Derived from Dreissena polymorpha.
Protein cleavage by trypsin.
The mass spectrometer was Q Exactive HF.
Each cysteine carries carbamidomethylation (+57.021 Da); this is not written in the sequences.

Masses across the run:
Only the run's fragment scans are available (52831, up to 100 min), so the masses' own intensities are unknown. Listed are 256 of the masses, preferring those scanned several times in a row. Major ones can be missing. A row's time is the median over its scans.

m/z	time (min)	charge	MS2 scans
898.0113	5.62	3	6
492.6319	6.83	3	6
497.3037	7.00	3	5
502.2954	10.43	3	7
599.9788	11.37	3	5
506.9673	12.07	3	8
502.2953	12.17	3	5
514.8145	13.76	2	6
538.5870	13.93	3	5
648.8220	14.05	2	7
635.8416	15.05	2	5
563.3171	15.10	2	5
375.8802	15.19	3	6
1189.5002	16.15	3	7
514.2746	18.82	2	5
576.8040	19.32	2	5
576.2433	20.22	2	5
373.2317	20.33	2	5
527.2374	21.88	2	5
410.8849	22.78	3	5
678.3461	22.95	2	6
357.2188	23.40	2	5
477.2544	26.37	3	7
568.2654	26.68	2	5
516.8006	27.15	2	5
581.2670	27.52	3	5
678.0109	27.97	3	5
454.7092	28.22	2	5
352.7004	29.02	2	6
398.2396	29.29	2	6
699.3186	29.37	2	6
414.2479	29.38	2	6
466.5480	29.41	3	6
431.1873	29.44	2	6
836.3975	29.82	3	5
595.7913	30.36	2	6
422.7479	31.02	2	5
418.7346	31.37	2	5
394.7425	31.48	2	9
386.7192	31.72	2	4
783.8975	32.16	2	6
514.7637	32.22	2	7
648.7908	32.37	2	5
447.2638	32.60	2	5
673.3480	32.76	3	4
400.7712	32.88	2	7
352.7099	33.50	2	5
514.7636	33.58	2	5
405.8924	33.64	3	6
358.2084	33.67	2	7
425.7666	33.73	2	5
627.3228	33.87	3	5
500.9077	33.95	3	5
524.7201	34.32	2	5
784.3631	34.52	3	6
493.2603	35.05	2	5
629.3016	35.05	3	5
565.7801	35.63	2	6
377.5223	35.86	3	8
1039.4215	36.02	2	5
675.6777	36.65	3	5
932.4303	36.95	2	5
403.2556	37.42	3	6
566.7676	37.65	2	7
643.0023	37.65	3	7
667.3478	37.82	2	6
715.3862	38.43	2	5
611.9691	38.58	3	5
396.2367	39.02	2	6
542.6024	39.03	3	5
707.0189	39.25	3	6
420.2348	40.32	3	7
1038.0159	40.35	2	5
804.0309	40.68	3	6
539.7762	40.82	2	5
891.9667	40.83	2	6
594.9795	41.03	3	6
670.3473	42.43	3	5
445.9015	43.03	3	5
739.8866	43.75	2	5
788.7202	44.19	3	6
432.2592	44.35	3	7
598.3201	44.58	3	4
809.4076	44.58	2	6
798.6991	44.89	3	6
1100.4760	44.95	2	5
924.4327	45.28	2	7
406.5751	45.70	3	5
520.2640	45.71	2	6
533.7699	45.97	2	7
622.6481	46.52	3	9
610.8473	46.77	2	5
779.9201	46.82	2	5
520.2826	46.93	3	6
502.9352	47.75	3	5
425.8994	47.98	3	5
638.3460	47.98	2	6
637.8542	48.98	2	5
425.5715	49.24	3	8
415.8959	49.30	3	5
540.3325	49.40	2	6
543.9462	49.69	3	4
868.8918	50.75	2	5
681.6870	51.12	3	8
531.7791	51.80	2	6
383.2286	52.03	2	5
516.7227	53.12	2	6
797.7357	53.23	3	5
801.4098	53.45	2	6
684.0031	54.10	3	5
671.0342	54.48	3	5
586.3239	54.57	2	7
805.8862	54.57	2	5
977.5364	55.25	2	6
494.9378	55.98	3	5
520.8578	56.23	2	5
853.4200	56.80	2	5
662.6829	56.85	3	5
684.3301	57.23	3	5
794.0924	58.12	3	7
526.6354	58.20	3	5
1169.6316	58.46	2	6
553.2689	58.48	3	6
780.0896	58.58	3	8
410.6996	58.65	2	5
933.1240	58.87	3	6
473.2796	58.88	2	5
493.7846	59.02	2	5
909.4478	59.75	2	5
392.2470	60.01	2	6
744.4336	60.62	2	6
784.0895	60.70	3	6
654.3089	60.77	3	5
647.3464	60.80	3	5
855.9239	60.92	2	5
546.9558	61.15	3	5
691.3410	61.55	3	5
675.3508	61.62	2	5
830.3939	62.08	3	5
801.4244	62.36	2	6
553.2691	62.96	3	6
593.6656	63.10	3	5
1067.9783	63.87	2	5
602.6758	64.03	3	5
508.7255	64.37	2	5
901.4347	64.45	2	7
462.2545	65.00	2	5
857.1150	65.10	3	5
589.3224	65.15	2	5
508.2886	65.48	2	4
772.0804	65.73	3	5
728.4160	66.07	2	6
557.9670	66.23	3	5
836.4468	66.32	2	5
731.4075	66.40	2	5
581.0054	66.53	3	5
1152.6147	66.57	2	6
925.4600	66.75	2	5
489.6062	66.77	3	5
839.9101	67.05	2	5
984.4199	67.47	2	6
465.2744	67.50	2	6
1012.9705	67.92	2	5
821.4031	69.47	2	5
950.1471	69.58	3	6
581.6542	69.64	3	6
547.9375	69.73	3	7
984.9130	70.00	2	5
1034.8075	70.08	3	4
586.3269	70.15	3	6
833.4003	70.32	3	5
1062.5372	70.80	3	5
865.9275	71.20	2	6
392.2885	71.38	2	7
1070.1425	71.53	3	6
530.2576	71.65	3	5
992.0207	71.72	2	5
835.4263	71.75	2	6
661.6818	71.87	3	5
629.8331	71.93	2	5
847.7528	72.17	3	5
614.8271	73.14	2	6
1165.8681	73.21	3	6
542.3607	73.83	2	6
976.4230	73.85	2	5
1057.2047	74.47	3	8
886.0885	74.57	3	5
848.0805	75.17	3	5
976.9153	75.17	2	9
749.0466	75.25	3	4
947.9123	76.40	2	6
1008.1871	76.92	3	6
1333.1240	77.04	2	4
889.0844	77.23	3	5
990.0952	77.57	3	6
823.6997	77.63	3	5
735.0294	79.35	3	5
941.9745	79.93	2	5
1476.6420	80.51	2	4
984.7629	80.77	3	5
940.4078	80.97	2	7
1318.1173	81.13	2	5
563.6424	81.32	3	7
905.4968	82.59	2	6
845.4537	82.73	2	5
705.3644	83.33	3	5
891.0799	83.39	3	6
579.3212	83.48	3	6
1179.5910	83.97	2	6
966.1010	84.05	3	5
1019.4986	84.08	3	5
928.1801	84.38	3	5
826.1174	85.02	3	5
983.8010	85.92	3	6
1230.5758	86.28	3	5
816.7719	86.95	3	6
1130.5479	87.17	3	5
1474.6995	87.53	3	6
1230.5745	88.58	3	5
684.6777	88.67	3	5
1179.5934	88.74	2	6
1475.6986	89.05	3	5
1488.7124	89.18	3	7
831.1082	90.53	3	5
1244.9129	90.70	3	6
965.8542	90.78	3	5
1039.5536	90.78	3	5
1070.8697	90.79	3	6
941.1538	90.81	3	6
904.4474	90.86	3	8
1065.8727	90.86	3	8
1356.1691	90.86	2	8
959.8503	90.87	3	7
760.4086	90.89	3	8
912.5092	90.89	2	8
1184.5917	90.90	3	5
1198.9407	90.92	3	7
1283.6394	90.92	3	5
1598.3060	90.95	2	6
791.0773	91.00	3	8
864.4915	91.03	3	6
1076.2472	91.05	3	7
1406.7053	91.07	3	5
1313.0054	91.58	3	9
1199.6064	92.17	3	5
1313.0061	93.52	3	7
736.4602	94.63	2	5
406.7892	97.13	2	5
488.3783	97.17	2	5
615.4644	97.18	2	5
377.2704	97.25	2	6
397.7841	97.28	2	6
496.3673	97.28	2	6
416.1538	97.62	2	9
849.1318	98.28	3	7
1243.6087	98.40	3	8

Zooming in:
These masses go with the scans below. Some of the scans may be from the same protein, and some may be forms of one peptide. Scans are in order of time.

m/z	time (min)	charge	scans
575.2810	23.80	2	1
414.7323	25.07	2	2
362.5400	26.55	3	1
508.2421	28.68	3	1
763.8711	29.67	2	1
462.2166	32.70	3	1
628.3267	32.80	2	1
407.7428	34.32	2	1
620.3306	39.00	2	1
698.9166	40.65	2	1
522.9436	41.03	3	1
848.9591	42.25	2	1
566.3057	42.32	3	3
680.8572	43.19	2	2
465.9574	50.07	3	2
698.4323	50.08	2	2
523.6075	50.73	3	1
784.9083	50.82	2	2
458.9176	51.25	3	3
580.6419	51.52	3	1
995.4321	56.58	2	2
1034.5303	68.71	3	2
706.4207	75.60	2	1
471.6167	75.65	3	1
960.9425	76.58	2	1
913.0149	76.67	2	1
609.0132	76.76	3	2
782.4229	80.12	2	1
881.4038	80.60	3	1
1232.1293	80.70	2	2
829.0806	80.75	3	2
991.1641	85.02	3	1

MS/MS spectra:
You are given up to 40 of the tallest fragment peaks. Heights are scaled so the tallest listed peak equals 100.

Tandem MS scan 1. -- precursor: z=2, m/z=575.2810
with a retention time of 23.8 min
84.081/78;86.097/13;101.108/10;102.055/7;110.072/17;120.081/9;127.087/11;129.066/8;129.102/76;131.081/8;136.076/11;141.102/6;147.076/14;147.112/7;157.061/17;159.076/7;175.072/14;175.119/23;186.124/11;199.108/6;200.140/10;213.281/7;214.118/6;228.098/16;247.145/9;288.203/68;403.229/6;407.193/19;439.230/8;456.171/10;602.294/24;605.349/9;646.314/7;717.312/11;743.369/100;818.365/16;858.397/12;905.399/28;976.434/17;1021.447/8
Assignments: 84.08 -> imm K-NH3, 86.10 -> imm L/I, 101.11 -> a1, 136.08 -> imm Y, 175.12 -> y1, 288.20 -> y2, 403.23 -> y3, 407.19 -> b3, 456.17 -> int. PGADD, 646.31 -> y6, 743.37 -> y7, 858.40 -> y8, 1021.45 -> y9
Rank 1: KYDPGADDLR
Confidence: secure, 99%
Other possibilities: none found
Source protein: Transglutaminase-like domain-containing protein (DPMN_169876, A0A9D4DXB5)
Likely co-fragmented peptide: SSASTDYYTR, 2+, precursor 575.76. Ions: 175.07 -> b2, 439.23 -> y3, 602.29 -> y4, 818.37 -> y6, 905.40 -> y7, 976.43 -> y8

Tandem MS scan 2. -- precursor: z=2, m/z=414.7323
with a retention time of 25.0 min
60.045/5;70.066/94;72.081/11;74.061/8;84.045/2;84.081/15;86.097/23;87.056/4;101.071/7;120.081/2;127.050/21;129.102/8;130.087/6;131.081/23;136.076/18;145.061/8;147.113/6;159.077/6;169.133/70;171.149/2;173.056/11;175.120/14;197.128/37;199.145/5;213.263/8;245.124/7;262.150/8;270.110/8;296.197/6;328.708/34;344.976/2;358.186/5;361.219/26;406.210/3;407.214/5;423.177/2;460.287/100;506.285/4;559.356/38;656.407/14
Assignments: 60.05 -> imm S, 70.07 -> imm P, 72.08 -> imm V, 145.06 -> a2, 169.13 -> int. PV-CO, 171.15 -> int. VV-CO, 173.06 -> b2, 175.12 -> y1, 197.13 -> int. PV, 199.15 -> int. VV, 245.12 -> y2-NH3, 262.15 -> y2, 270.11 -> b3, 296.20 -> int. PVV, 328.71 -> y6 2+, 361.22 -> y3, 460.29 -> y4, 559.36 -> y5, 656.41 -> y6
Rank 1: GDPVVVSR
Confidence: secure, 99%
Other possibilities: none found
Source protein: Transglutaminase-like domain-containing protein (DPMN_169876, A0A9D4DXB5)

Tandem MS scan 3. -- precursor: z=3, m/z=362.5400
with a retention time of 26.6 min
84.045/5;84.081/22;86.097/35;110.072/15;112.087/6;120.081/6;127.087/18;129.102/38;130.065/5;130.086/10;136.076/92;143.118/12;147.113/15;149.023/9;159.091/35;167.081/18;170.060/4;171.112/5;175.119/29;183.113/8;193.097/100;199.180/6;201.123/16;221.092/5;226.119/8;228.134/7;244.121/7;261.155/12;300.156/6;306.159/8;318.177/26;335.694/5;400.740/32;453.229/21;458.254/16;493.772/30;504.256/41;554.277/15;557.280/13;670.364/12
Assignments: 84.05 -> imm Q-NH3, 86.10 -> imm L/I, 112.09 -> imm R-NH3, 143.12 -> a2, 171.11 -> b2, 175.12 -> y1, 300.16 -> int. ADL, 400.74 -> y6 2+, 458.25 -> y7 2+, 493.77 -> y8 2+, 557.28 -> y4-NH3, 670.36 -> y5-NH3
Rank 1: VADLIQRDR
Confidence: secure, 98%
Other possibilities: none found
Source protein: aldehyde dehydrogenase (NAD(+)) (DPMN_103504, A0A9D4HA63)

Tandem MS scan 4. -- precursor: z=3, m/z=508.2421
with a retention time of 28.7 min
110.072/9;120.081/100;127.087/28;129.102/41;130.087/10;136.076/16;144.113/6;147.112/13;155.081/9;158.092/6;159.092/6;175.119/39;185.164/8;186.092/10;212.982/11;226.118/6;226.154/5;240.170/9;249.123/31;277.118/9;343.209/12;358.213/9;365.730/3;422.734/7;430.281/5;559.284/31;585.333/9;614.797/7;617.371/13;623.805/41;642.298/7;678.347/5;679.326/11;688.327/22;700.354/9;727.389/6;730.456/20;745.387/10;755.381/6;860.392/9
Assignments: 120.08 -> imm F, 158.09 -> y1-NH3, 175.12 -> y1, 249.12 -> a2, 277.12 -> b2, 358.21 -> y6 2+, 422.73 -> y7 2+, 430.28 -> y4, 559.28 -> y10 2+, 614.80 -> y11-H2O 2+, 623.81 -> y11 2+, 679.33 -> y12-H2O 2+, 688.33 -> y12 2+
Rank 1: FEEGSEEERAAIR
Confidence: secure, 99%
Other possibilities: none found
Source protein: Transglutaminase-like domain-containing protein (DPMN_169876, A0A9D4DXB5)

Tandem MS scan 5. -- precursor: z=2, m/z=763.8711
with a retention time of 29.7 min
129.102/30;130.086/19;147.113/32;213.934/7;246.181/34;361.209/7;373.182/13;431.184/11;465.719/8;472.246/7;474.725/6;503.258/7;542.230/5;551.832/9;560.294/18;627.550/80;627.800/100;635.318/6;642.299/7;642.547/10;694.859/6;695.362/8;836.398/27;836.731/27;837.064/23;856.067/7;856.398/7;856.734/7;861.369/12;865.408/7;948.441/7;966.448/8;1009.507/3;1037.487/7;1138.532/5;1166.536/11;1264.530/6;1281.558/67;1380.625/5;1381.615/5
Assignments: 129.10 -> y1-H2O, 130.09 -> y1-NH3, 147.11 -> y1, 246.18 -> y2, 361.21 -> y3, 373.18 -> b3, 472.25 -> b4, 474.73 -> b8-H2O 2+, 635.32 -> b5, 865.41 -> b7, 948.44 -> b8-H2O, 966.45 -> b8, 1037.49 -> b9, 1138.53 -> a10, 1166.54 -> b10, 1264.53 -> b11-NH3, 1281.56 -> b11, 1380.63 -> b12
Rank 1: RTDVYETTAEDVK
Confidence: secure, 99%
Other possibilities: none found
Source protein: Transglutaminase-like domain-containing protein (DPMN_169876, A0A9D4DXB5)

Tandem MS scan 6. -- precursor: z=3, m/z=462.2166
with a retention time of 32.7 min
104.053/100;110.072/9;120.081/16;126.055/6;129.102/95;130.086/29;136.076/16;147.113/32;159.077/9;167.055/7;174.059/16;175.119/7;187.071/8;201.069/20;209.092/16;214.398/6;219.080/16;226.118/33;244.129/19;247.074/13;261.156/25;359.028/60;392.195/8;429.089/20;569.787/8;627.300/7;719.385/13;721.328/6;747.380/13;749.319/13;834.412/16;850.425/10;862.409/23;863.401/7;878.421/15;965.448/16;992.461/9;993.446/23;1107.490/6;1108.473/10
Assignments: 104.05 -> imm M, 129.10 -> y1-H2O, 130.09 -> y1-NH3, 136.08 -> imm Y, 147.11 -> y1, 219.08 -> a2, 244.13 -> y2-NH3, 247.07 -> b2, 261.16 -> y2, 392.20 -> y3, 569.79 -> y10 2+, 627.30 -> y11 2+, 965.45 -> a9, 993.45 -> b9
Rank 1: MDAGERGYLMNK
Confidence: probable, 90%
Other possibilities: none found
Source protein: aldehyde dehydrogenase (NAD(+)) (DPMN_103504, A0A9D4HA63)

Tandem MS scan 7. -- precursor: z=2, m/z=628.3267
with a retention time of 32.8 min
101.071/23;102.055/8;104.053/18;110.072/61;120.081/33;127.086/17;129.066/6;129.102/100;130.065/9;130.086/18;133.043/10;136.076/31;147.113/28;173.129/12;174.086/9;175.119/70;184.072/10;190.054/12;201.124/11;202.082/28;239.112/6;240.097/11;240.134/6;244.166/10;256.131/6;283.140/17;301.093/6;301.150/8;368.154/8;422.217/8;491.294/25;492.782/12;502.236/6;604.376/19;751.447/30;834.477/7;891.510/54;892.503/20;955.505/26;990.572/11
Assignments: 104.05 -> imm M, 120.08 -> imm F, 174.09 -> a2, 175.12 -> y1, 184.07 -> b2-H2O, 202.08 -> b2, 283.14 -> b3-H2O, 301.15 -> b3, 491.29 -> y4, 604.38 -> y5, 751.45 -> y6, 891.51 -> y8-CH4SO, 955.51 -> y8, 990.57 -> y9-CH4SO
Rank 1: NSVGM[Oxidation]FISTKR
Confidence: secure, 99%
Other possibilities: none found
Source protein: Transglutaminase-like domain-containing protein (DPMN_169876, A0A9D4DXB5)

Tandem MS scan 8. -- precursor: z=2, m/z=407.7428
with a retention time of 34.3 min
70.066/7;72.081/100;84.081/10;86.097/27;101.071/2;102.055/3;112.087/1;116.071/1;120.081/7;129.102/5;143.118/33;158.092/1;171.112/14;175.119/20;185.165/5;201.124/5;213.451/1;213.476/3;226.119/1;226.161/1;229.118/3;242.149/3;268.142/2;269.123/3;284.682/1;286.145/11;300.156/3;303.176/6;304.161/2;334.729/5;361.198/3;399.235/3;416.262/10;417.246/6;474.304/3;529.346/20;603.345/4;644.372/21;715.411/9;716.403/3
Assignments: 72.08 -> imm V, 86.10 -> imm L/I, 101.07 -> imm Q, 112.09 -> imm R-NH3, 143.12 -> a2, 158.09 -> y1-NH3, 171.11 -> b2, 175.12 -> y1, 201.12 -> int. DL-CO, 229.12 -> int. DL, 242.15 -> int. IQ, 300.16 -> int. ADL, 303.18 -> y2, 416.26 -> y3, 529.35 -> y4, 644.37 -> y5, 715.41 -> y6
Rank 1: VADLIQR
Confidence: secure, 99%
Other possibilities: none found
Source protein: aldehyde dehydrogenase (NAD(+)) (DPMN_103504, A0A9D4HA63)

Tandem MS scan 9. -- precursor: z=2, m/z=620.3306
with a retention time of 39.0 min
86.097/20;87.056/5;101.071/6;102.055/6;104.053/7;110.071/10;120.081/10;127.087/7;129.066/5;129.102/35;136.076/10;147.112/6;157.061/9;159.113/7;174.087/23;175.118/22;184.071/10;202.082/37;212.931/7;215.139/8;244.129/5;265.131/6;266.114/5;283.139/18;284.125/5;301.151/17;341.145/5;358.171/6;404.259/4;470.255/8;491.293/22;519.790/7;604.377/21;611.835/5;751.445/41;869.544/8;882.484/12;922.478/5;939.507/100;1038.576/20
Relative to scan 7, this peptide measures about 15.99 Da lighter. Shared peaks include scan 7's b2, b3, y1, y4, y5 and y6. Moved by the same mass: scan 7's y8 to 939.51.
Assignments: 86.10 -> imm L/I, 87.06 -> a1, 104.05 -> imm M, 120.08 -> imm F, 174.09 -> a2, 175.12 -> y1, 184.07 -> b2-H2O, 202.08 -> b2, 244.13 -> int. SVG, 283.14 -> b3-H2O, 284.13 -> b3-NH3, 301.15 -> b3, 341.15 -> b4-NH3, 358.17 -> b4, 404.26 -> y3, 470.26 -> y8 2+, 491.29 -> y4, 519.79 -> y9 2+, 604.38 -> y5, 751.45 -> y6, 882.48 -> y7, 922.48 -> y8-NH3, 939.51 -> y8, 1038.58 -> y9
Rank 1: NSVGMFISTKR
Confidence: secure, 99%
Other possibilities: none found
Source protein: Transglutaminase-like domain-containing protein (DPMN_169876, A0A9D4DXB5)

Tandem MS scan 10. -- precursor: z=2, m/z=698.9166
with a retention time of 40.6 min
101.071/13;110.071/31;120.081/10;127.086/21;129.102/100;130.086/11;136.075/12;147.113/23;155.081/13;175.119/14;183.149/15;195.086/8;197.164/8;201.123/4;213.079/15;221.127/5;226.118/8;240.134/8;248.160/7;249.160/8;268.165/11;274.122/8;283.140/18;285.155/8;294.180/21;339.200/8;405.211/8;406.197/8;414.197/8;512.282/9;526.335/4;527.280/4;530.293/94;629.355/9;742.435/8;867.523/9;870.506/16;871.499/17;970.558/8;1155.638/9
Assignments: 101.07 -> imm Q, 129.10 -> y1-H2O, 130.09 -> y1-NH3, 147.11 -> y1, 248.16 -> y2, 283.14 -> int. PGQ, 285.16 -> int. NAV, 339.20 -> b3-NH3, 414.20 -> int. NAVE, 512.28 -> y5-H2O, 526.34 -> b5, 530.29 -> y5, 629.36 -> y6, 742.44 -> y7, 867.52 -> b8, 871.50 -> y8, 970.56 -> y9, 1155.64 -> y11
Rank 1: KINAVELVPGQTK
Confidence: probable, 90%
Other possibilities: none found
Source protein: a variant or close relative of Transglutaminase-like domain-containing protein (DPMN_169876, A0A9D4DXB5)

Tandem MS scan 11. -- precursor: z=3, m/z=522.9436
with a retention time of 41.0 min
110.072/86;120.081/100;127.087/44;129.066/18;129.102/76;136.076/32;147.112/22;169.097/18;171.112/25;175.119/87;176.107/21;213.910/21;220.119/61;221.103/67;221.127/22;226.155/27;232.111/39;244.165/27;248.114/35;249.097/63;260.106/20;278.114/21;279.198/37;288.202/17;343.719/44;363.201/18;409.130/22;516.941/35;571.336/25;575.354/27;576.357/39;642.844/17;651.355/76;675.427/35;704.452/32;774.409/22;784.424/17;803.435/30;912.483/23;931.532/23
Assignments: 110.07 -> imm H, 175.12 -> y1, 248.11 -> b2-H2O, 249.10 -> b2-NH3, 279.20 -> y4 2+, 288.20 -> y2, 343.72 -> y5 2+, 409.13 -> b3-NH3, 516.94 -> p-H2O 3+, 571.34 -> y9 2+, 642.84 -> y10-NH3 2+, 651.36 -> y10 2+, 784.42 -> y6-NH3, 912.48 -> y7-NH3
Rank 1: QHCVIQDELRLR
Confidence: secure, 99%
Other possibilities: none found
Source protein: Transglutaminase-like domain-containing protein (DPMN_169876, A0A9D4DXB5)

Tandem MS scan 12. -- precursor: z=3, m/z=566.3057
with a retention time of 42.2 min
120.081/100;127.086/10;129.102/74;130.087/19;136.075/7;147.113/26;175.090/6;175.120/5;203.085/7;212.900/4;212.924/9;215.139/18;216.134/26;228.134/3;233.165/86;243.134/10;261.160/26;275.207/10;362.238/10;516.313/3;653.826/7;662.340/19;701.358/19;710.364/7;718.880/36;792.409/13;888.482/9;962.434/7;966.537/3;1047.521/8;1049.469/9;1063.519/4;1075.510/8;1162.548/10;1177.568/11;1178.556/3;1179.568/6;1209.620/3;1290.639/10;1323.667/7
Assignments: 120.08 -> imm F, 129.10 -> y1-H2O, 130.09 -> y1-NH3, 147.11 -> y1, 216.13 -> int. SK, 228.13 -> int. IN, 233.17 -> a2, 261.16 -> b2, 275.21 -> y2, 362.24 -> y3, 653.83 -> y11-NH3 2+, 662.34 -> y11 2+, 710.36 -> y12-NH3 2+, 718.88 -> y12 2+, 792.41 -> y13 2+, 966.54 -> y8, 1209.62 -> y10, 1323.67 -> y11
Rank 1: LFINNEFRDSVSKK
Confidence: secure, 99%
Other possibilities: none found
Source protein: aldehyde dehydrogenase (NAD(+)) (DPMN_103504, A0A9D4HA63)

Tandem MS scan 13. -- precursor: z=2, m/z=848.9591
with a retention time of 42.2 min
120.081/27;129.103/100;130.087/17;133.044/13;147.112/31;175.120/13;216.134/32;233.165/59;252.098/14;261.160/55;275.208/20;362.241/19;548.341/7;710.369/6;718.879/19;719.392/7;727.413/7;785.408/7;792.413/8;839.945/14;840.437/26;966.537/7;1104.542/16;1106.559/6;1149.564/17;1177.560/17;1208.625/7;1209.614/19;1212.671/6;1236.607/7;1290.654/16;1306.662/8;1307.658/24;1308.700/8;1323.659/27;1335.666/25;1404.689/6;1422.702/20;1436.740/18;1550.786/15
The same neutral mass as scan 12, at another charge and at about the same time. The peaks in common include that scan's y1, y2, y3, y8, y10, y11, y12 2+ and y13 2+.
Assignments: 120.08 -> imm F, 129.10 -> y1-H2O, 130.09 -> y1-NH3, 147.11 -> y1, 216.13 -> int. SK, 233.17 -> a2, 261.16 -> b2, 275.21 -> y2, 362.24 -> y3, 548.34 -> y5, 710.37 -> y12-NH3 2+, 718.88 -> y12 2+, 792.41 -> y13 2+, 839.95 -> p-H2O 2+, 840.44 -> p-NH3 2+, 966.54 -> y8, 1149.56 -> b9, 1209.61 -> y10, 1236.61 -> b10, 1323.66 -> y11, 1335.67 -> b11, 1404.69 -> b12-H2O, 1422.70 -> b12, 1436.74 -> y12, 1550.79 -> b13
Rank 1: LFINNEFRDSVSKK
Confidence: secure, 99%
Other possibilities: none found
Source protein: aldehyde dehydrogenase (NAD(+)) (DPMN_103504, A0A9D4HA63)

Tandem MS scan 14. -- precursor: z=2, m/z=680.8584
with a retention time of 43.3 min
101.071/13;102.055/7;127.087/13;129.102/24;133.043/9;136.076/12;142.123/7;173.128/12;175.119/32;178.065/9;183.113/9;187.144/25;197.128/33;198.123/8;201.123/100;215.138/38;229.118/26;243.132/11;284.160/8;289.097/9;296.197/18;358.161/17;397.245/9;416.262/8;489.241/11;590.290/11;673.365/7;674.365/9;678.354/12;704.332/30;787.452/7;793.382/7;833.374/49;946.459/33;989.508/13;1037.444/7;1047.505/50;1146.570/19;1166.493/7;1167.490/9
Assignments: 101.07 -> imm Q, 102.06 -> imm E, 173.13 -> int. TV-CO, 175.12 -> y1, 183.11 -> int. TV-H2O, 187.14 -> a2, 197.13 -> b2-H2O, 201.12 -> int. TV, 215.14 -> b2, 243.13 -> int. LE, 296.20 -> b3-H2O, 397.25 -> b4-H2O, 489.24 -> y4, 590.29 -> y5, 704.33 -> y6, 833.37 -> y7, 946.46 -> y8, 1047.51 -> y9, 1146.57 -> y10
Rank 1: LTVTLENTGQER
Confidence: secure, 99%
Other possibilities: none found
Source protein: Transglutaminase-like domain-containing protein (DPMN_169876, A0A9D4DXB5)

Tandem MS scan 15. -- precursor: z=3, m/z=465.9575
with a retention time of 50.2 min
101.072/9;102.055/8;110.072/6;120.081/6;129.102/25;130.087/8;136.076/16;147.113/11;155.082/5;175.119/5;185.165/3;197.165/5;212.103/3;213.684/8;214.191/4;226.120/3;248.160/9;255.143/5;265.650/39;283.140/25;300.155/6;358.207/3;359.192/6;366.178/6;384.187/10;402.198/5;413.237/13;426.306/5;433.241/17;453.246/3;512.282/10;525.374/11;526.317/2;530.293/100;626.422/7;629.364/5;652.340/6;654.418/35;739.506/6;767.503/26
Assignments: 101.07 -> imm Q, 102.06 -> imm E, 129.10 -> y1-H2O, 130.09 -> y1-NH3, 147.11 -> y1, 155.08 -> int. PG, 214.19 -> a2, 248.16 -> y2, 265.65 -> y5 2+, 283.14 -> int. PGQ, 300.16 -> int. AVE, 358.21 -> y3-H2O, 359.19 -> y3-NH3, 384.19 -> int. PGQT, 413.24 -> int. IAVE, 426.31 -> b4, 433.24 -> y4, 512.28 -> y5-H2O, 525.37 -> b5, 530.29 -> y5, 626.42 -> a6, 629.36 -> y6, 654.42 -> b6, 739.51 -> a7, 767.50 -> b7
Rank 1: KIIAVELVPGQTK
Confidence: secure, 99%
Other possibilities: none found
Source protein: Transglutaminase-like domain-containing protein (DPMN_169876, A0A9D4DXB5)

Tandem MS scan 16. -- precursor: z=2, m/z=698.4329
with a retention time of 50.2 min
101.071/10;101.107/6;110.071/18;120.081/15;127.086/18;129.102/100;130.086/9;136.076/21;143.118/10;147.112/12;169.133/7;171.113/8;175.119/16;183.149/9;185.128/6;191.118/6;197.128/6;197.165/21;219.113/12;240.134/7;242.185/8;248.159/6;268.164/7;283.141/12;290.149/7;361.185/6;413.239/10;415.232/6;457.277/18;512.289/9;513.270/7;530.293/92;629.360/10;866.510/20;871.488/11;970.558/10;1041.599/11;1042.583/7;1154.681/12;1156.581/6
The same neutral mass as scan 15, in a different charge state and at about the same time. Shared peaks include that scan's y1, y2, y5 and y6.
Assignments: 101.07 -> imm Q, 101.11 -> a1, 129.10 -> y1-H2O, 130.09 -> y1-NH3, 147.11 -> y1, 242.19 -> b2, 248.16 -> y2, 283.14 -> int. PGQ, 413.24 -> int. IAVE, 415.23 -> y4-H2O, 512.29 -> y5-H2O, 513.27 -> y5-NH3, 530.29 -> y5, 629.36 -> y6, 871.49 -> y8, 970.56 -> y9, 1041.60 -> y10, 1154.68 -> y11
Rank 1: KIIAVELVPGQTK
Confidence: secure, 99%
Other possibilities: none found
Source protein: Transglutaminase-like domain-containing protein (DPMN_169876, A0A9D4DXB5)

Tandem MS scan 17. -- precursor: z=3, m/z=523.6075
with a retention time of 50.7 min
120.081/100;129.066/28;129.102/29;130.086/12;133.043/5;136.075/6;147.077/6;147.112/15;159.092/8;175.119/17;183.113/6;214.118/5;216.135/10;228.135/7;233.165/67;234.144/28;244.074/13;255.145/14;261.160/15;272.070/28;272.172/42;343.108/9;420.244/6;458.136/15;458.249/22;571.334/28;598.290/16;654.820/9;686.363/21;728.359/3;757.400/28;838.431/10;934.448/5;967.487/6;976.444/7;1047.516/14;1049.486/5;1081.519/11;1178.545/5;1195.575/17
Against scan 12, the neutral mass is about 128.09 Da lighter. Shared peaks include scan 12's b2 and y1. Shifted by that mass, divided by the ion's charge: that scan's y3 to 234.14 (y2 here), y8 to 838.43 (y7 here), y10 to 1081.52 (y9 here), y11 to 1195.58 (y10 here), y11 2+ to 598.29 (y10 2+ here).
Assignments: 120.08 -> imm F, 129.10 -> y1-H2O, 130.09 -> y1-NH3, 147.11 -> y1, 216.14 -> y2-H2O, 228.14 -> int. IN, 233.17 -> a2, 234.14 -> y2, 261.16 -> b2, 420.24 -> y4, 598.29 -> y10 2+, 654.82 -> y11 2+, 728.36 -> y12 2+, 838.43 -> y7, 967.49 -> y8, 1081.52 -> y9, 1178.55 -> y10-NH3, 1195.58 -> y10
Rank 1: LFINNEFRDSVSK
Confidence: secure, 99%
Other possibilities: none found
Source protein: aldehyde dehydrogenase (NAD(+)) (DPMN_103504, A0A9D4HA63)

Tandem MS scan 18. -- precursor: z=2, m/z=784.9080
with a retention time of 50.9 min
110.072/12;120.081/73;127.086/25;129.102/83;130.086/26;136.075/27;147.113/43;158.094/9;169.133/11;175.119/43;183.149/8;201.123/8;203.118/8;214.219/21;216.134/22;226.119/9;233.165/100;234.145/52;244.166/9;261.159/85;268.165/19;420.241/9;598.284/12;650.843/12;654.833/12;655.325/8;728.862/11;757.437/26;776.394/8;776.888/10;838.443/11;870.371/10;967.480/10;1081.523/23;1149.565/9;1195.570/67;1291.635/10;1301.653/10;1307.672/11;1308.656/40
Same neutral mass as scan 17, in a different charge state and at about the same time. Shared peaks include that scan's y2, y4, y7, y8, y9, y10, y10 2+ and y11 2+.
Assignments: 120.08 -> imm F, 129.10 -> y1-H2O, 130.09 -> y1-NH3, 147.11 -> y1, 216.13 -> y2-H2O, 233.17 -> a2, 234.15 -> y2, 261.16 -> b2, 420.24 -> y4, 598.28 -> y10 2+, 654.83 -> y11 2+, 776.39 -> p-NH3 2+, 838.44 -> y7, 967.48 -> y8, 1081.52 -> y9, 1149.57 -> b9, 1195.57 -> y10, 1291.64 -> y11-NH3, 1308.66 -> y11
Rank 1: LFINNEFRDSVSK
Confidence: secure, 99%
Other possibilities: none found
Source protein: aldehyde dehydrogenase (NAD(+)) (DPMN_103504, A0A9D4HA63)

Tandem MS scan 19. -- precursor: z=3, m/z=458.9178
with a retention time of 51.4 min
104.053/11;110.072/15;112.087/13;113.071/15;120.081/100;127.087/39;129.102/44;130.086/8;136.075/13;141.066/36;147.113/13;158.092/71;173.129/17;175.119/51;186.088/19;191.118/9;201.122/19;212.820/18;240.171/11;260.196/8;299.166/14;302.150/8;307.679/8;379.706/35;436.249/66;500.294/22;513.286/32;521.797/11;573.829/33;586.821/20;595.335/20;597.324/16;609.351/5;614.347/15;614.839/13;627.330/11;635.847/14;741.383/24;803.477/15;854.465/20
Assignments: 112.09 -> imm R-NH3, 120.08 -> imm F, 158.09 -> a2, 175.12 -> y1, 186.09 -> b2, 299.17 -> y4-NH3 2+, 307.68 -> y4 2+, 379.71 -> y6 2+, 436.25 -> y7 2+, 513.29 -> y8-NH3 2+, 521.80 -> y8 2+, 586.82 -> y9-NH3 2+, 595.34 -> y9 2+, 597.32 -> y4-NH3, 614.35 -> y4, 741.38 -> y6-NH3, 854.47 -> y7-NH3
Rank 1: NAFK[Carbamyl]LGSPWRR
Confidence: favoured, 80%
Other possibilities: [Carbamyl]-NAFKLGSPWRR (outside chance, 5%)
Source protein: aldehyde dehydrogenase (NAD(+)) (DPMN_103504, A0A9D4HA63)

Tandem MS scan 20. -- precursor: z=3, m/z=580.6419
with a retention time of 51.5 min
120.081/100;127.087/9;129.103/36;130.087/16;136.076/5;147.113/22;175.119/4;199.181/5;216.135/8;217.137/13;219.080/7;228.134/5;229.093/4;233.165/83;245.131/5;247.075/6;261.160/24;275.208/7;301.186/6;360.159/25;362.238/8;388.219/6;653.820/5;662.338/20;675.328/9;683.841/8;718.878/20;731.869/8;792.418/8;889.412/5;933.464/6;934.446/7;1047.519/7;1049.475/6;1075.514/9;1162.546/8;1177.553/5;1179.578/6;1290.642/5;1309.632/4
Assignments: none made
Rank 1: none found

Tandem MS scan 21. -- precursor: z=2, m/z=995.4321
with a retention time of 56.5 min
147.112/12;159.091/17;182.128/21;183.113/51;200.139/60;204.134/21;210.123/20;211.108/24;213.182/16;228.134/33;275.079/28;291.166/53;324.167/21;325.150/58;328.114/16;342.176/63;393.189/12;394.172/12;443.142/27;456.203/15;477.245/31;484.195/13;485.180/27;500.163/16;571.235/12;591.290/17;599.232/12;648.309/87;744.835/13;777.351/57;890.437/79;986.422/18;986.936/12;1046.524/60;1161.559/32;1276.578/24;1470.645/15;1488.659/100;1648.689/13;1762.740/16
Assignments: 147.11 -> y1, 159.09 -> imm W, 200.14 -> a2, 204.13 -> y2, 210.12 -> b2-H2O, 211.11 -> b2-NH3, 228.13 -> b2, 275.08 -> int. NC, 291.17 -> y3, 324.17 -> b3-H2O, 325.15 -> b3-NH3, 328.11 -> int. PDD, 342.18 -> b3, 443.14 -> int. PDDD, 477.25 -> y4, 484.20 -> b4-H2O, 485.18 -> b4-NH3, 500.16 -> int. PDDDG, 591.29 -> y5, 599.23 -> int. PDDDGV, 648.31 -> y6, 744.84 -> y14 2+, 777.35 -> y7, 890.44 -> y8, 986.42 -> p-H2O 2+, 1046.52 -> y10, 1161.56 -> y11, 1276.58 -> y12, 1470.65 -> y14-H2O, 1488.66 -> y14, 1648.69 -> y15, 1762.74 -> y16
Rank 1: QVNCPDDDGVLEGNWSGK
Confidence: secure, 99%
Other possibilities: none found
Source protein: Transglutaminase-like domain-containing protein (DPMN_169876, A0A9D4DXB5)

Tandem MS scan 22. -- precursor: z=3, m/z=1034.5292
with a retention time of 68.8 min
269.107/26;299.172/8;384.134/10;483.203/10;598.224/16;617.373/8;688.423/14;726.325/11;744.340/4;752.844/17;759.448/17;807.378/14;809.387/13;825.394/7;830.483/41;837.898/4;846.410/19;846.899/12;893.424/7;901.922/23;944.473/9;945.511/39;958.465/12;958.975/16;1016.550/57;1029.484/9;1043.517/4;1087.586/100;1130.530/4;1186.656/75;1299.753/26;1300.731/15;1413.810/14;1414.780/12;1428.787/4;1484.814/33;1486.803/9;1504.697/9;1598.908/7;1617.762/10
Assignments: 269.11 -> b2, 299.17 -> int. IGQ, 384.13 -> b3, 483.20 -> b4, 598.22 -> b5, 617.37 -> y5, 726.33 -> b6, 752.84 -> b14 2+, 759.45 -> y7, 807.38 -> b7-H2O, 809.39 -> b15 2+, 825.39 -> b7, 830.48 -> y8, 837.90 -> b16 2+, 901.92 -> b17 2+, 945.51 -> y9, 958.47 -> b18 2+, 1016.55 -> y10, 1029.48 -> b9, 1043.52 -> b20 2+, 1087.59 -> y11, 1130.53 -> b10, 1186.66 -> y12, 1484.81 -> y15, 1617.76 -> b15
Rank 1: HMDVDKVGFTGSTEIGQLVAADAAASNLKR
Confidence: secure, 99%
Other possibilities: none found
Source protein: aldehyde dehydrogenase (NAD(+)) (DPMN_103504, A0A9D4HA63)

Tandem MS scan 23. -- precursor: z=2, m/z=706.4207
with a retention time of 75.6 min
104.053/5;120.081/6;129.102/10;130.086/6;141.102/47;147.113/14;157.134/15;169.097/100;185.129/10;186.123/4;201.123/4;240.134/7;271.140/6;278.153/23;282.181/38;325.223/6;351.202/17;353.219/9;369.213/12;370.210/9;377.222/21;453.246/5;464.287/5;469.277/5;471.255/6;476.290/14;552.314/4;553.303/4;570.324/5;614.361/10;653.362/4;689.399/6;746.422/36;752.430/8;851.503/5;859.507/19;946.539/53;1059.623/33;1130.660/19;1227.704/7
Assignments: 104.05 -> imm M, 129.10 -> y1-H2O, 130.09 -> y1-NH3, 141.10 -> int. AP-CO, 147.11 -> y1, 157.13 -> a2, 169.10 -> int. AP, 185.13 -> b2, 201.12 -> int. LS, 240.13 -> int. APA, 271.14 -> int. GNV, 278.15 -> y2, 282.18 -> b3, 325.22 -> a4, 353.22 -> b4, 369.21 -> int. PALS, 370.21 -> int. GNVV, 377.22 -> y3, 476.29 -> y4, 614.36 -> y12 2+, 689.40 -> y6, 746.42 -> y7, 859.51 -> y8, 946.54 -> y9, 1059.62 -> y10, 1130.66 -> y11, 1227.70 -> y12
Rank 1: LAPALSLGNVVVMK
Confidence: secure, 99%
Other possibilities: none found
Source protein: aldehyde dehydrogenase (NAD(+)) (DPMN_103504, A0A9D4HA63)

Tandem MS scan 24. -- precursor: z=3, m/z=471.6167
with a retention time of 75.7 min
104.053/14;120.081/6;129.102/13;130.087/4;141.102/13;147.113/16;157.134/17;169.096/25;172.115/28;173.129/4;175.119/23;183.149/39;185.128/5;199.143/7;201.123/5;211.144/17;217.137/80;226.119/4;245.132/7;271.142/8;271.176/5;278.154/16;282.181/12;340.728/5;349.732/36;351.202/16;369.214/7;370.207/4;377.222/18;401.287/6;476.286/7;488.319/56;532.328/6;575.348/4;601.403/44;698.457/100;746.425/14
Assignments: 104.05 -> imm M, 129.10 -> y1-H2O, 130.09 -> y1-NH3, 147.11 -> y1, 157.13 -> a2, 185.13 -> b2, 278.15 -> y2, 282.18 -> b3, 377.22 -> y3, 476.29 -> y4, 746.43 -> y7
Rank 1: LAPALSLGNVVVMK isolated at M+1
Confidence: secure, 99%
Other possibilities: none found
Source protein: aldehyde dehydrogenase (NAD(+)) (DPMN_103504, A0A9D4HA63)

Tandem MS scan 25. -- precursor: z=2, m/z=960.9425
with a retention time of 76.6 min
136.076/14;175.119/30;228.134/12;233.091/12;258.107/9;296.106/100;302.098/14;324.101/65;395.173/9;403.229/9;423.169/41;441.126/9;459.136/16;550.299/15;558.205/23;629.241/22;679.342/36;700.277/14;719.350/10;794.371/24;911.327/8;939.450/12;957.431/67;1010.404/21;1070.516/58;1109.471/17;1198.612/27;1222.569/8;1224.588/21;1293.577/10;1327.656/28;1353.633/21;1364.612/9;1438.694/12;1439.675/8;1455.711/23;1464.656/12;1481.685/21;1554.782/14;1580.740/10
Assignments: none made
Rank 1: none found

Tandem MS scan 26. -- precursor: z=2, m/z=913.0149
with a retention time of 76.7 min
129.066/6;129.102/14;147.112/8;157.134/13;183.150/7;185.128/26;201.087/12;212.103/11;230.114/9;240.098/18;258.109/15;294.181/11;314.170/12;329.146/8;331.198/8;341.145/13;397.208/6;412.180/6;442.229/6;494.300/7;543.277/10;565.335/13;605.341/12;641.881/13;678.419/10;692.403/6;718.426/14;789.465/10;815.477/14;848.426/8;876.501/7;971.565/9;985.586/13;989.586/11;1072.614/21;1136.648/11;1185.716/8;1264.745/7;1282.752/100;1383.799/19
Assignments: 129.10 -> y1-H2O, 147.11 -> y1, 157.13 -> a2, 185.13 -> b2, 201.09 -> int. AE, 212.10 -> int. QT-H2O, 230.11 -> int. QT, 240.10 -> int. EQ-H2O, 258.11 -> int. EQ, 294.18 -> y2, 314.17 -> b3, 329.15 -> int. AEQ, 442.23 -> b4, 494.30 -> y4, 543.28 -> b5, 565.34 -> y5, 605.34 -> int. PLSGLH, 641.88 -> y12 2+, 678.42 -> y6, 692.40 -> y13 2+, 815.48 -> y7, 985.59 -> y9, 1072.61 -> y10, 1264.75 -> y12-H2O, 1282.75 -> y12, 1383.80 -> y13
Rank 1: LAEQTPLSGLHIASLFK
Confidence: secure, 99%
Other possibilities: none found
Source protein: aldehyde dehydrogenase (NAD(+)) (DPMN_103504, A0A9D4HA63)

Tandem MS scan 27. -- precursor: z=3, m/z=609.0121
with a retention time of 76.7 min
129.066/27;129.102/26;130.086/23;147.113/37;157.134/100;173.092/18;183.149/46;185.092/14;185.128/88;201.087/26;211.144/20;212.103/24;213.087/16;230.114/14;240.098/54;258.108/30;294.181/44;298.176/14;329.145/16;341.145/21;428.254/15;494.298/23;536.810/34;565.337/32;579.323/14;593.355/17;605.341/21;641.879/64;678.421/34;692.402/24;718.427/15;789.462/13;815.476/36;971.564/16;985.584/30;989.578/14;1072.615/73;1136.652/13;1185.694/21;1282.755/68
The same neutral mass as scan 26, at another charge and at about the same time. Shared peaks include scan 26's y5, y6, y7, y9, y10, y12, y12 2+ and y13 2+.
Assignments: 129.10 -> y1-H2O, 130.09 -> y1-NH3, 147.11 -> y1, 157.13 -> a2, 173.09 -> int. AE-CO, 183.15 -> int. PL-CO, 185.13 -> b2, 201.09 -> int. AE, 211.14 -> int. PL, 212.10 -> int. QT-H2O, 230.11 -> int. QT, 240.10 -> int. EQ-H2O, 258.11 -> int. EQ, 294.18 -> y2, 298.18 -> int. PLS, 329.15 -> int. AEQ, 494.30 -> y4, 536.81 -> y10 2+, 565.34 -> y5, 593.36 -> y11 2+, 605.34 -> int. PLSGLH, 641.88 -> y12 2+, 678.42 -> y6, 692.40 -> y13 2+, 815.48 -> y7, 985.58 -> y9, 1072.62 -> y10, 1185.69 -> y11, 1282.76 -> y12
Rank 1: LAEQTPLSGLHIASLFK
Confidence: secure, 99%
Other possibilities: none found
Source protein: aldehyde dehydrogenase (NAD(+)) (DPMN_103504, A0A9D4HA63)

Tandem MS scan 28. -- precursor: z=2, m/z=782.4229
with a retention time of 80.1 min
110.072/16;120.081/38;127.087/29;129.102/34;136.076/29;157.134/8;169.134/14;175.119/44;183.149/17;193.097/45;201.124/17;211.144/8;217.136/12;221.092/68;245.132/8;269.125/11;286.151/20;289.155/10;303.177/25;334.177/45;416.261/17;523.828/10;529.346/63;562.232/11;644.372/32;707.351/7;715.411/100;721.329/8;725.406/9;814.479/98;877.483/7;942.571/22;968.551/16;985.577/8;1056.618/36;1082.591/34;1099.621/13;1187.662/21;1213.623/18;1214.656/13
Compared with scan 8, the neutral mass is about 749.36 Da heavier. Recurring here: that scan's y1, y2, y3, y4, y5 and y6.
Assignments: 136.08 -> imm Y, 175.12 -> y1, 193.10 -> a2, 217.14 -> int. LM-CO, 221.09 -> b2, 245.13 -> int. LM, 286.15 -> y2-NH3, 303.18 -> y2, 334.18 -> b3, 416.26 -> y3, 529.35 -> y4, 562.23 -> b5-NH3, 644.37 -> y5, 715.41 -> y6, 814.48 -> y7, 968.55 -> y8-NH3, 985.58 -> y8, 1082.59 -> y9-NH3, 1099.62 -> y9
Rank 1: GYLMNK[Carbamyl]VADLIQR
Confidence: probable, 90%
Other possibilities: none found
Source protein: aldehyde dehydrogenase (NAD(+)) (DPMN_103504, A0A9D4HA63)

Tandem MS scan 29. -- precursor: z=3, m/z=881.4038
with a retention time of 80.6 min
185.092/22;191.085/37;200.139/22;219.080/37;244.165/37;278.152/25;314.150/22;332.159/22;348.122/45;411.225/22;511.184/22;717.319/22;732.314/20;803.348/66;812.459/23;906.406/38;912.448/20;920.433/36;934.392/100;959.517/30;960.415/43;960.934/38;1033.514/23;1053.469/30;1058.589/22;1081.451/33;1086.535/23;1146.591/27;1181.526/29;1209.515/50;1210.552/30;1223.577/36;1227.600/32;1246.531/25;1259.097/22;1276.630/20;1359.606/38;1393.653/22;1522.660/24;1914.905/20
Assignments: 191.09 -> a2, 219.08 -> b2, 348.12 -> b3, 511.18 -> b4, 717.32 -> y5, 1246.53 -> y10, 1359.61 -> y11, 1522.66 -> y12
Rank 1: SMEYIVPATQYLDDLADHCLCK
Confidence: probable, 90%
Other possibilities: none found
Source protein: Transglutaminase-like domain-containing protein (DPMN_169876, A0A9D4DXB5)

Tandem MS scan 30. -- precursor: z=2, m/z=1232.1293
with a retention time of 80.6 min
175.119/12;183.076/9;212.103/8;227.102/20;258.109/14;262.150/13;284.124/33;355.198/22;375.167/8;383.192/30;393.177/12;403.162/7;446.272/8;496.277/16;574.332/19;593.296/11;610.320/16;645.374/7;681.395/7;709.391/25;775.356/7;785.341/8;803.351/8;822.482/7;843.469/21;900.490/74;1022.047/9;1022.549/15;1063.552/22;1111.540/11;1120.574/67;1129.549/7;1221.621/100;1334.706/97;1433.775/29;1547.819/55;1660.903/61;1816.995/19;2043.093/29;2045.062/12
Assignments: 175.12 -> y1, 183.08 -> b2-H2O, 227.10 -> int. PE, 258.11 -> b3, 262.15 -> y2, 284.12 -> int. PEG, 375.17 -> int. GYGP, 383.19 -> int. PEGV, 403.16 -> b4-H2O, 446.27 -> y4, 496.28 -> int. PEGVL, 574.33 -> y6, 610.32 -> int. PEGVLN, 645.37 -> y7, 785.34 -> b8-H2O, 803.35 -> b8, 843.47 -> y9, 900.49 -> y10, 1022.05 -> y21 2+, 1022.55 -> y21 2+ 13C, 1063.55 -> y11, 1111.54 -> b11-H2O, 1120.57 -> y12, 1129.55 -> b11, 1221.62 -> y13, 1334.71 -> y14, 1433.78 -> y15, 1547.82 -> y16, 1660.90 -> y17, 1817.00 -> y19, 2043.09 -> y21
Rank 1: EAGYPEGVLNVITGYGPTAGAAISR
Confidence: secure, 99%
Other possibilities: none found
Source protein: aldehyde dehydrogenase (NAD(+)) (DPMN_103504, A0A9D4HA63)

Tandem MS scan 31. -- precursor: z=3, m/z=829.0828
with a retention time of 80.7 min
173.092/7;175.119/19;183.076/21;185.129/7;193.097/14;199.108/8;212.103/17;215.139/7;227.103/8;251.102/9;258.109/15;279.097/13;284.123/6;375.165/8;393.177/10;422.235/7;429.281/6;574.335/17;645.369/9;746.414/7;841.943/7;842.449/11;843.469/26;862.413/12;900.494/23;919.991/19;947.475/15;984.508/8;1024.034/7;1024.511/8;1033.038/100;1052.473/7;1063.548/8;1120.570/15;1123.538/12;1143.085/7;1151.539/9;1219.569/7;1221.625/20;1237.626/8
Assignments: none made
Rank 1: not identified

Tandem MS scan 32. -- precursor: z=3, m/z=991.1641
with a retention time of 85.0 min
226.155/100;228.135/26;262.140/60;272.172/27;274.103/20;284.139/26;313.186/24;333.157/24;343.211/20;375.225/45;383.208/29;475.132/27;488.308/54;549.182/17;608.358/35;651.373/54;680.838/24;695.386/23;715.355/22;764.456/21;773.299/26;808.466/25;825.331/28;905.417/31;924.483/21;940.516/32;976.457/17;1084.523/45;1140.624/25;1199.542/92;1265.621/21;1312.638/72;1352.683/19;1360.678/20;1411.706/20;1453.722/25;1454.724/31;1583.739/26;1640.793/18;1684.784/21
Assignments: 226.16 -> int. PK, 262.14 -> y2, 274.10 -> int. TGD, 284.14 -> int. PW, 313.19 -> int. SPK, 333.16 -> int. FGQ, 375.23 -> y3, 383.21 -> int. PWV, 488.31 -> y4, 549.18 -> int. LDCC, 608.36 -> int. PKPWV, 651.37 -> y5, 715.36 -> int. PWVFGQ, 764.46 -> y6, 808.47 -> b7, 924.48 -> y7, 1084.52 -> y8, 1140.62 -> b10, 1199.54 -> y9, 1312.64 -> y10, 1411.71 -> y11, 1583.74 -> y13, 1684.78 -> y14
Rank 1: ISPKPWVFGQFTGDVLDCCLYLLDK
Confidence: secure, 99%
Other possibilities: none found
Source protein: Transglutaminase-like domain-containing protein (DPMN_169876, A0A9D4DXB5)

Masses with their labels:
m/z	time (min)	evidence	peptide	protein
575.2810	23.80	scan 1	KYDPGADDLR	Transglutaminase-like domain-containing protein (A0A9D4DXB5)
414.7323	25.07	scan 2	GDPVVVSR	Transglutaminase-like domain-containing protein (A0A9D4DXB5)
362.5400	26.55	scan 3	VADLIQRDR	aldehyde dehydrogenase (NAD(+)) (A0A9D4HA63)
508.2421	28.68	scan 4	FEEGSEEERAAIR	Transglutaminase-like domain-containing protein (A0A9D4DXB5)
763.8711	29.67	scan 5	RTDVYETTAEDVK	Transglutaminase-like domain-containing protein (A0A9D4DXB5)
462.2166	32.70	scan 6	MDAGERGYLMNK	aldehyde dehydrogenase (NAD(+)) (A0A9D4HA63)
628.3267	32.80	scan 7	NSVGM[Oxidation]FISTKR	Transglutaminase-like domain-containing protein (A0A9D4DXB5)
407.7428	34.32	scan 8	VADLIQR	aldehyde dehydrogenase (NAD(+)) (A0A9D4HA63)
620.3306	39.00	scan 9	NSVGMFISTKR	Transglutaminase-like domain-containing protein (A0A9D4DXB5)
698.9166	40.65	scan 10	KINAVELVPGQTK	a variant or close relative of Transglutaminase-like domain-containing protein (A0A9D4DXB5)
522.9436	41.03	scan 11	QHCVIQDELRLR	Transglutaminase-like domain-containing protein (A0A9D4DXB5)
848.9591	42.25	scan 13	LFINNEFRDSVSKK	aldehyde dehydrogenase (NAD(+)) (A0A9D4HA63)
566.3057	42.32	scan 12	LFINNEFRDSVSKK	aldehyde dehydrogenase (NAD(+)) (A0A9D4HA63)
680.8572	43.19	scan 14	LTVTLENTGQER	Transglutaminase-like domain-containing protein (A0A9D4DXB5)
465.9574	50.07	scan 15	KIIAVELVPGQTK	Transglutaminase-like domain-containing protein (A0A9D4DXB5)
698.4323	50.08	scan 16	KIIAVELVPGQTK	Transglutaminase-like domain-containing protein (A0A9D4DXB5)
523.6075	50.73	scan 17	LFINNEFRDSVSK	aldehyde dehydrogenase (NAD(+)) (A0A9D4HA63)
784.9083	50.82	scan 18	LFINNEFRDSVSK	aldehyde dehydrogenase (NAD(+)) (A0A9D4HA63)
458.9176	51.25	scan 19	NAFK[Carbamyl]LGSPWRR (site uncertain)	aldehyde dehydrogenase (NAD(+)) (A0A9D4HA63)
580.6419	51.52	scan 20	unknown	-
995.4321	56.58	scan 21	QVNCPDDDGVLEGNWSGK	Transglutaminase-like domain-containing protein (A0A9D4DXB5)
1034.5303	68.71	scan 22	HMDVDKVGFTGSTEIGQLVAADAAASNLKR	aldehyde dehydrogenase (NAD(+)) (A0A9D4HA63)
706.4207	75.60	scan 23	LAPALSLGNVVVMK	aldehyde dehydrogenase (NAD(+)) (A0A9D4HA63)
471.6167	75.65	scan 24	LAPALSLGNVVVMK isolated at M+1	aldehyde dehydrogenase (NAD(+)) (A0A9D4HA63)
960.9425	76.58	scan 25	unknown	-
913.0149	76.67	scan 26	LAEQTPLSGLHIASLFK	aldehyde dehydrogenase (NAD(+)) (A0A9D4HA63)
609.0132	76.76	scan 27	LAEQTPLSGLHIASLFK	aldehyde dehydrogenase (NAD(+)) (A0A9D4HA63)
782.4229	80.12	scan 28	GYLMNK[Carbamyl]VADLIQR	aldehyde dehydrogenase (NAD(+)) (A0A9D4HA63)
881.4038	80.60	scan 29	SMEYIVPATQYLDDLADHCLCK	Transglutaminase-like domain-containing protein (A0A9D4DXB5)
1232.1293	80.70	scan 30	EAGYPEGVLNVITGYGPTAGAAISR	aldehyde dehydrogenase (NAD(+)) (A0A9D4HA63)
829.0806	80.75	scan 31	unknown	-
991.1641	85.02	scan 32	ISPKPWVFGQFTGDVLDCCLYLLDK	Transglutaminase-like domain-containing protein (A0A9D4DXB5)

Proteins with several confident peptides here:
- Scans 1, 2, 4, 5, 7, 9, 10, 11, 14, 15, 16, 21, 29 and 32: 12 peptides of Transglutaminase-like domain-containing protein (DPMN_169876, A0A9D4DXB5) or of its close relatives.
- Scans 3, 6, 8, 12, 13, 17, 18, 19, 22, 23, 24, 26, 27, 28 and 30: 11 peptides of aldehyde dehydrogenase (NAD(+)) (DPMN_103504, A0A9D4HA63). These scans cover residues 42-55, 88-119 and 199-284 of its 520 residues.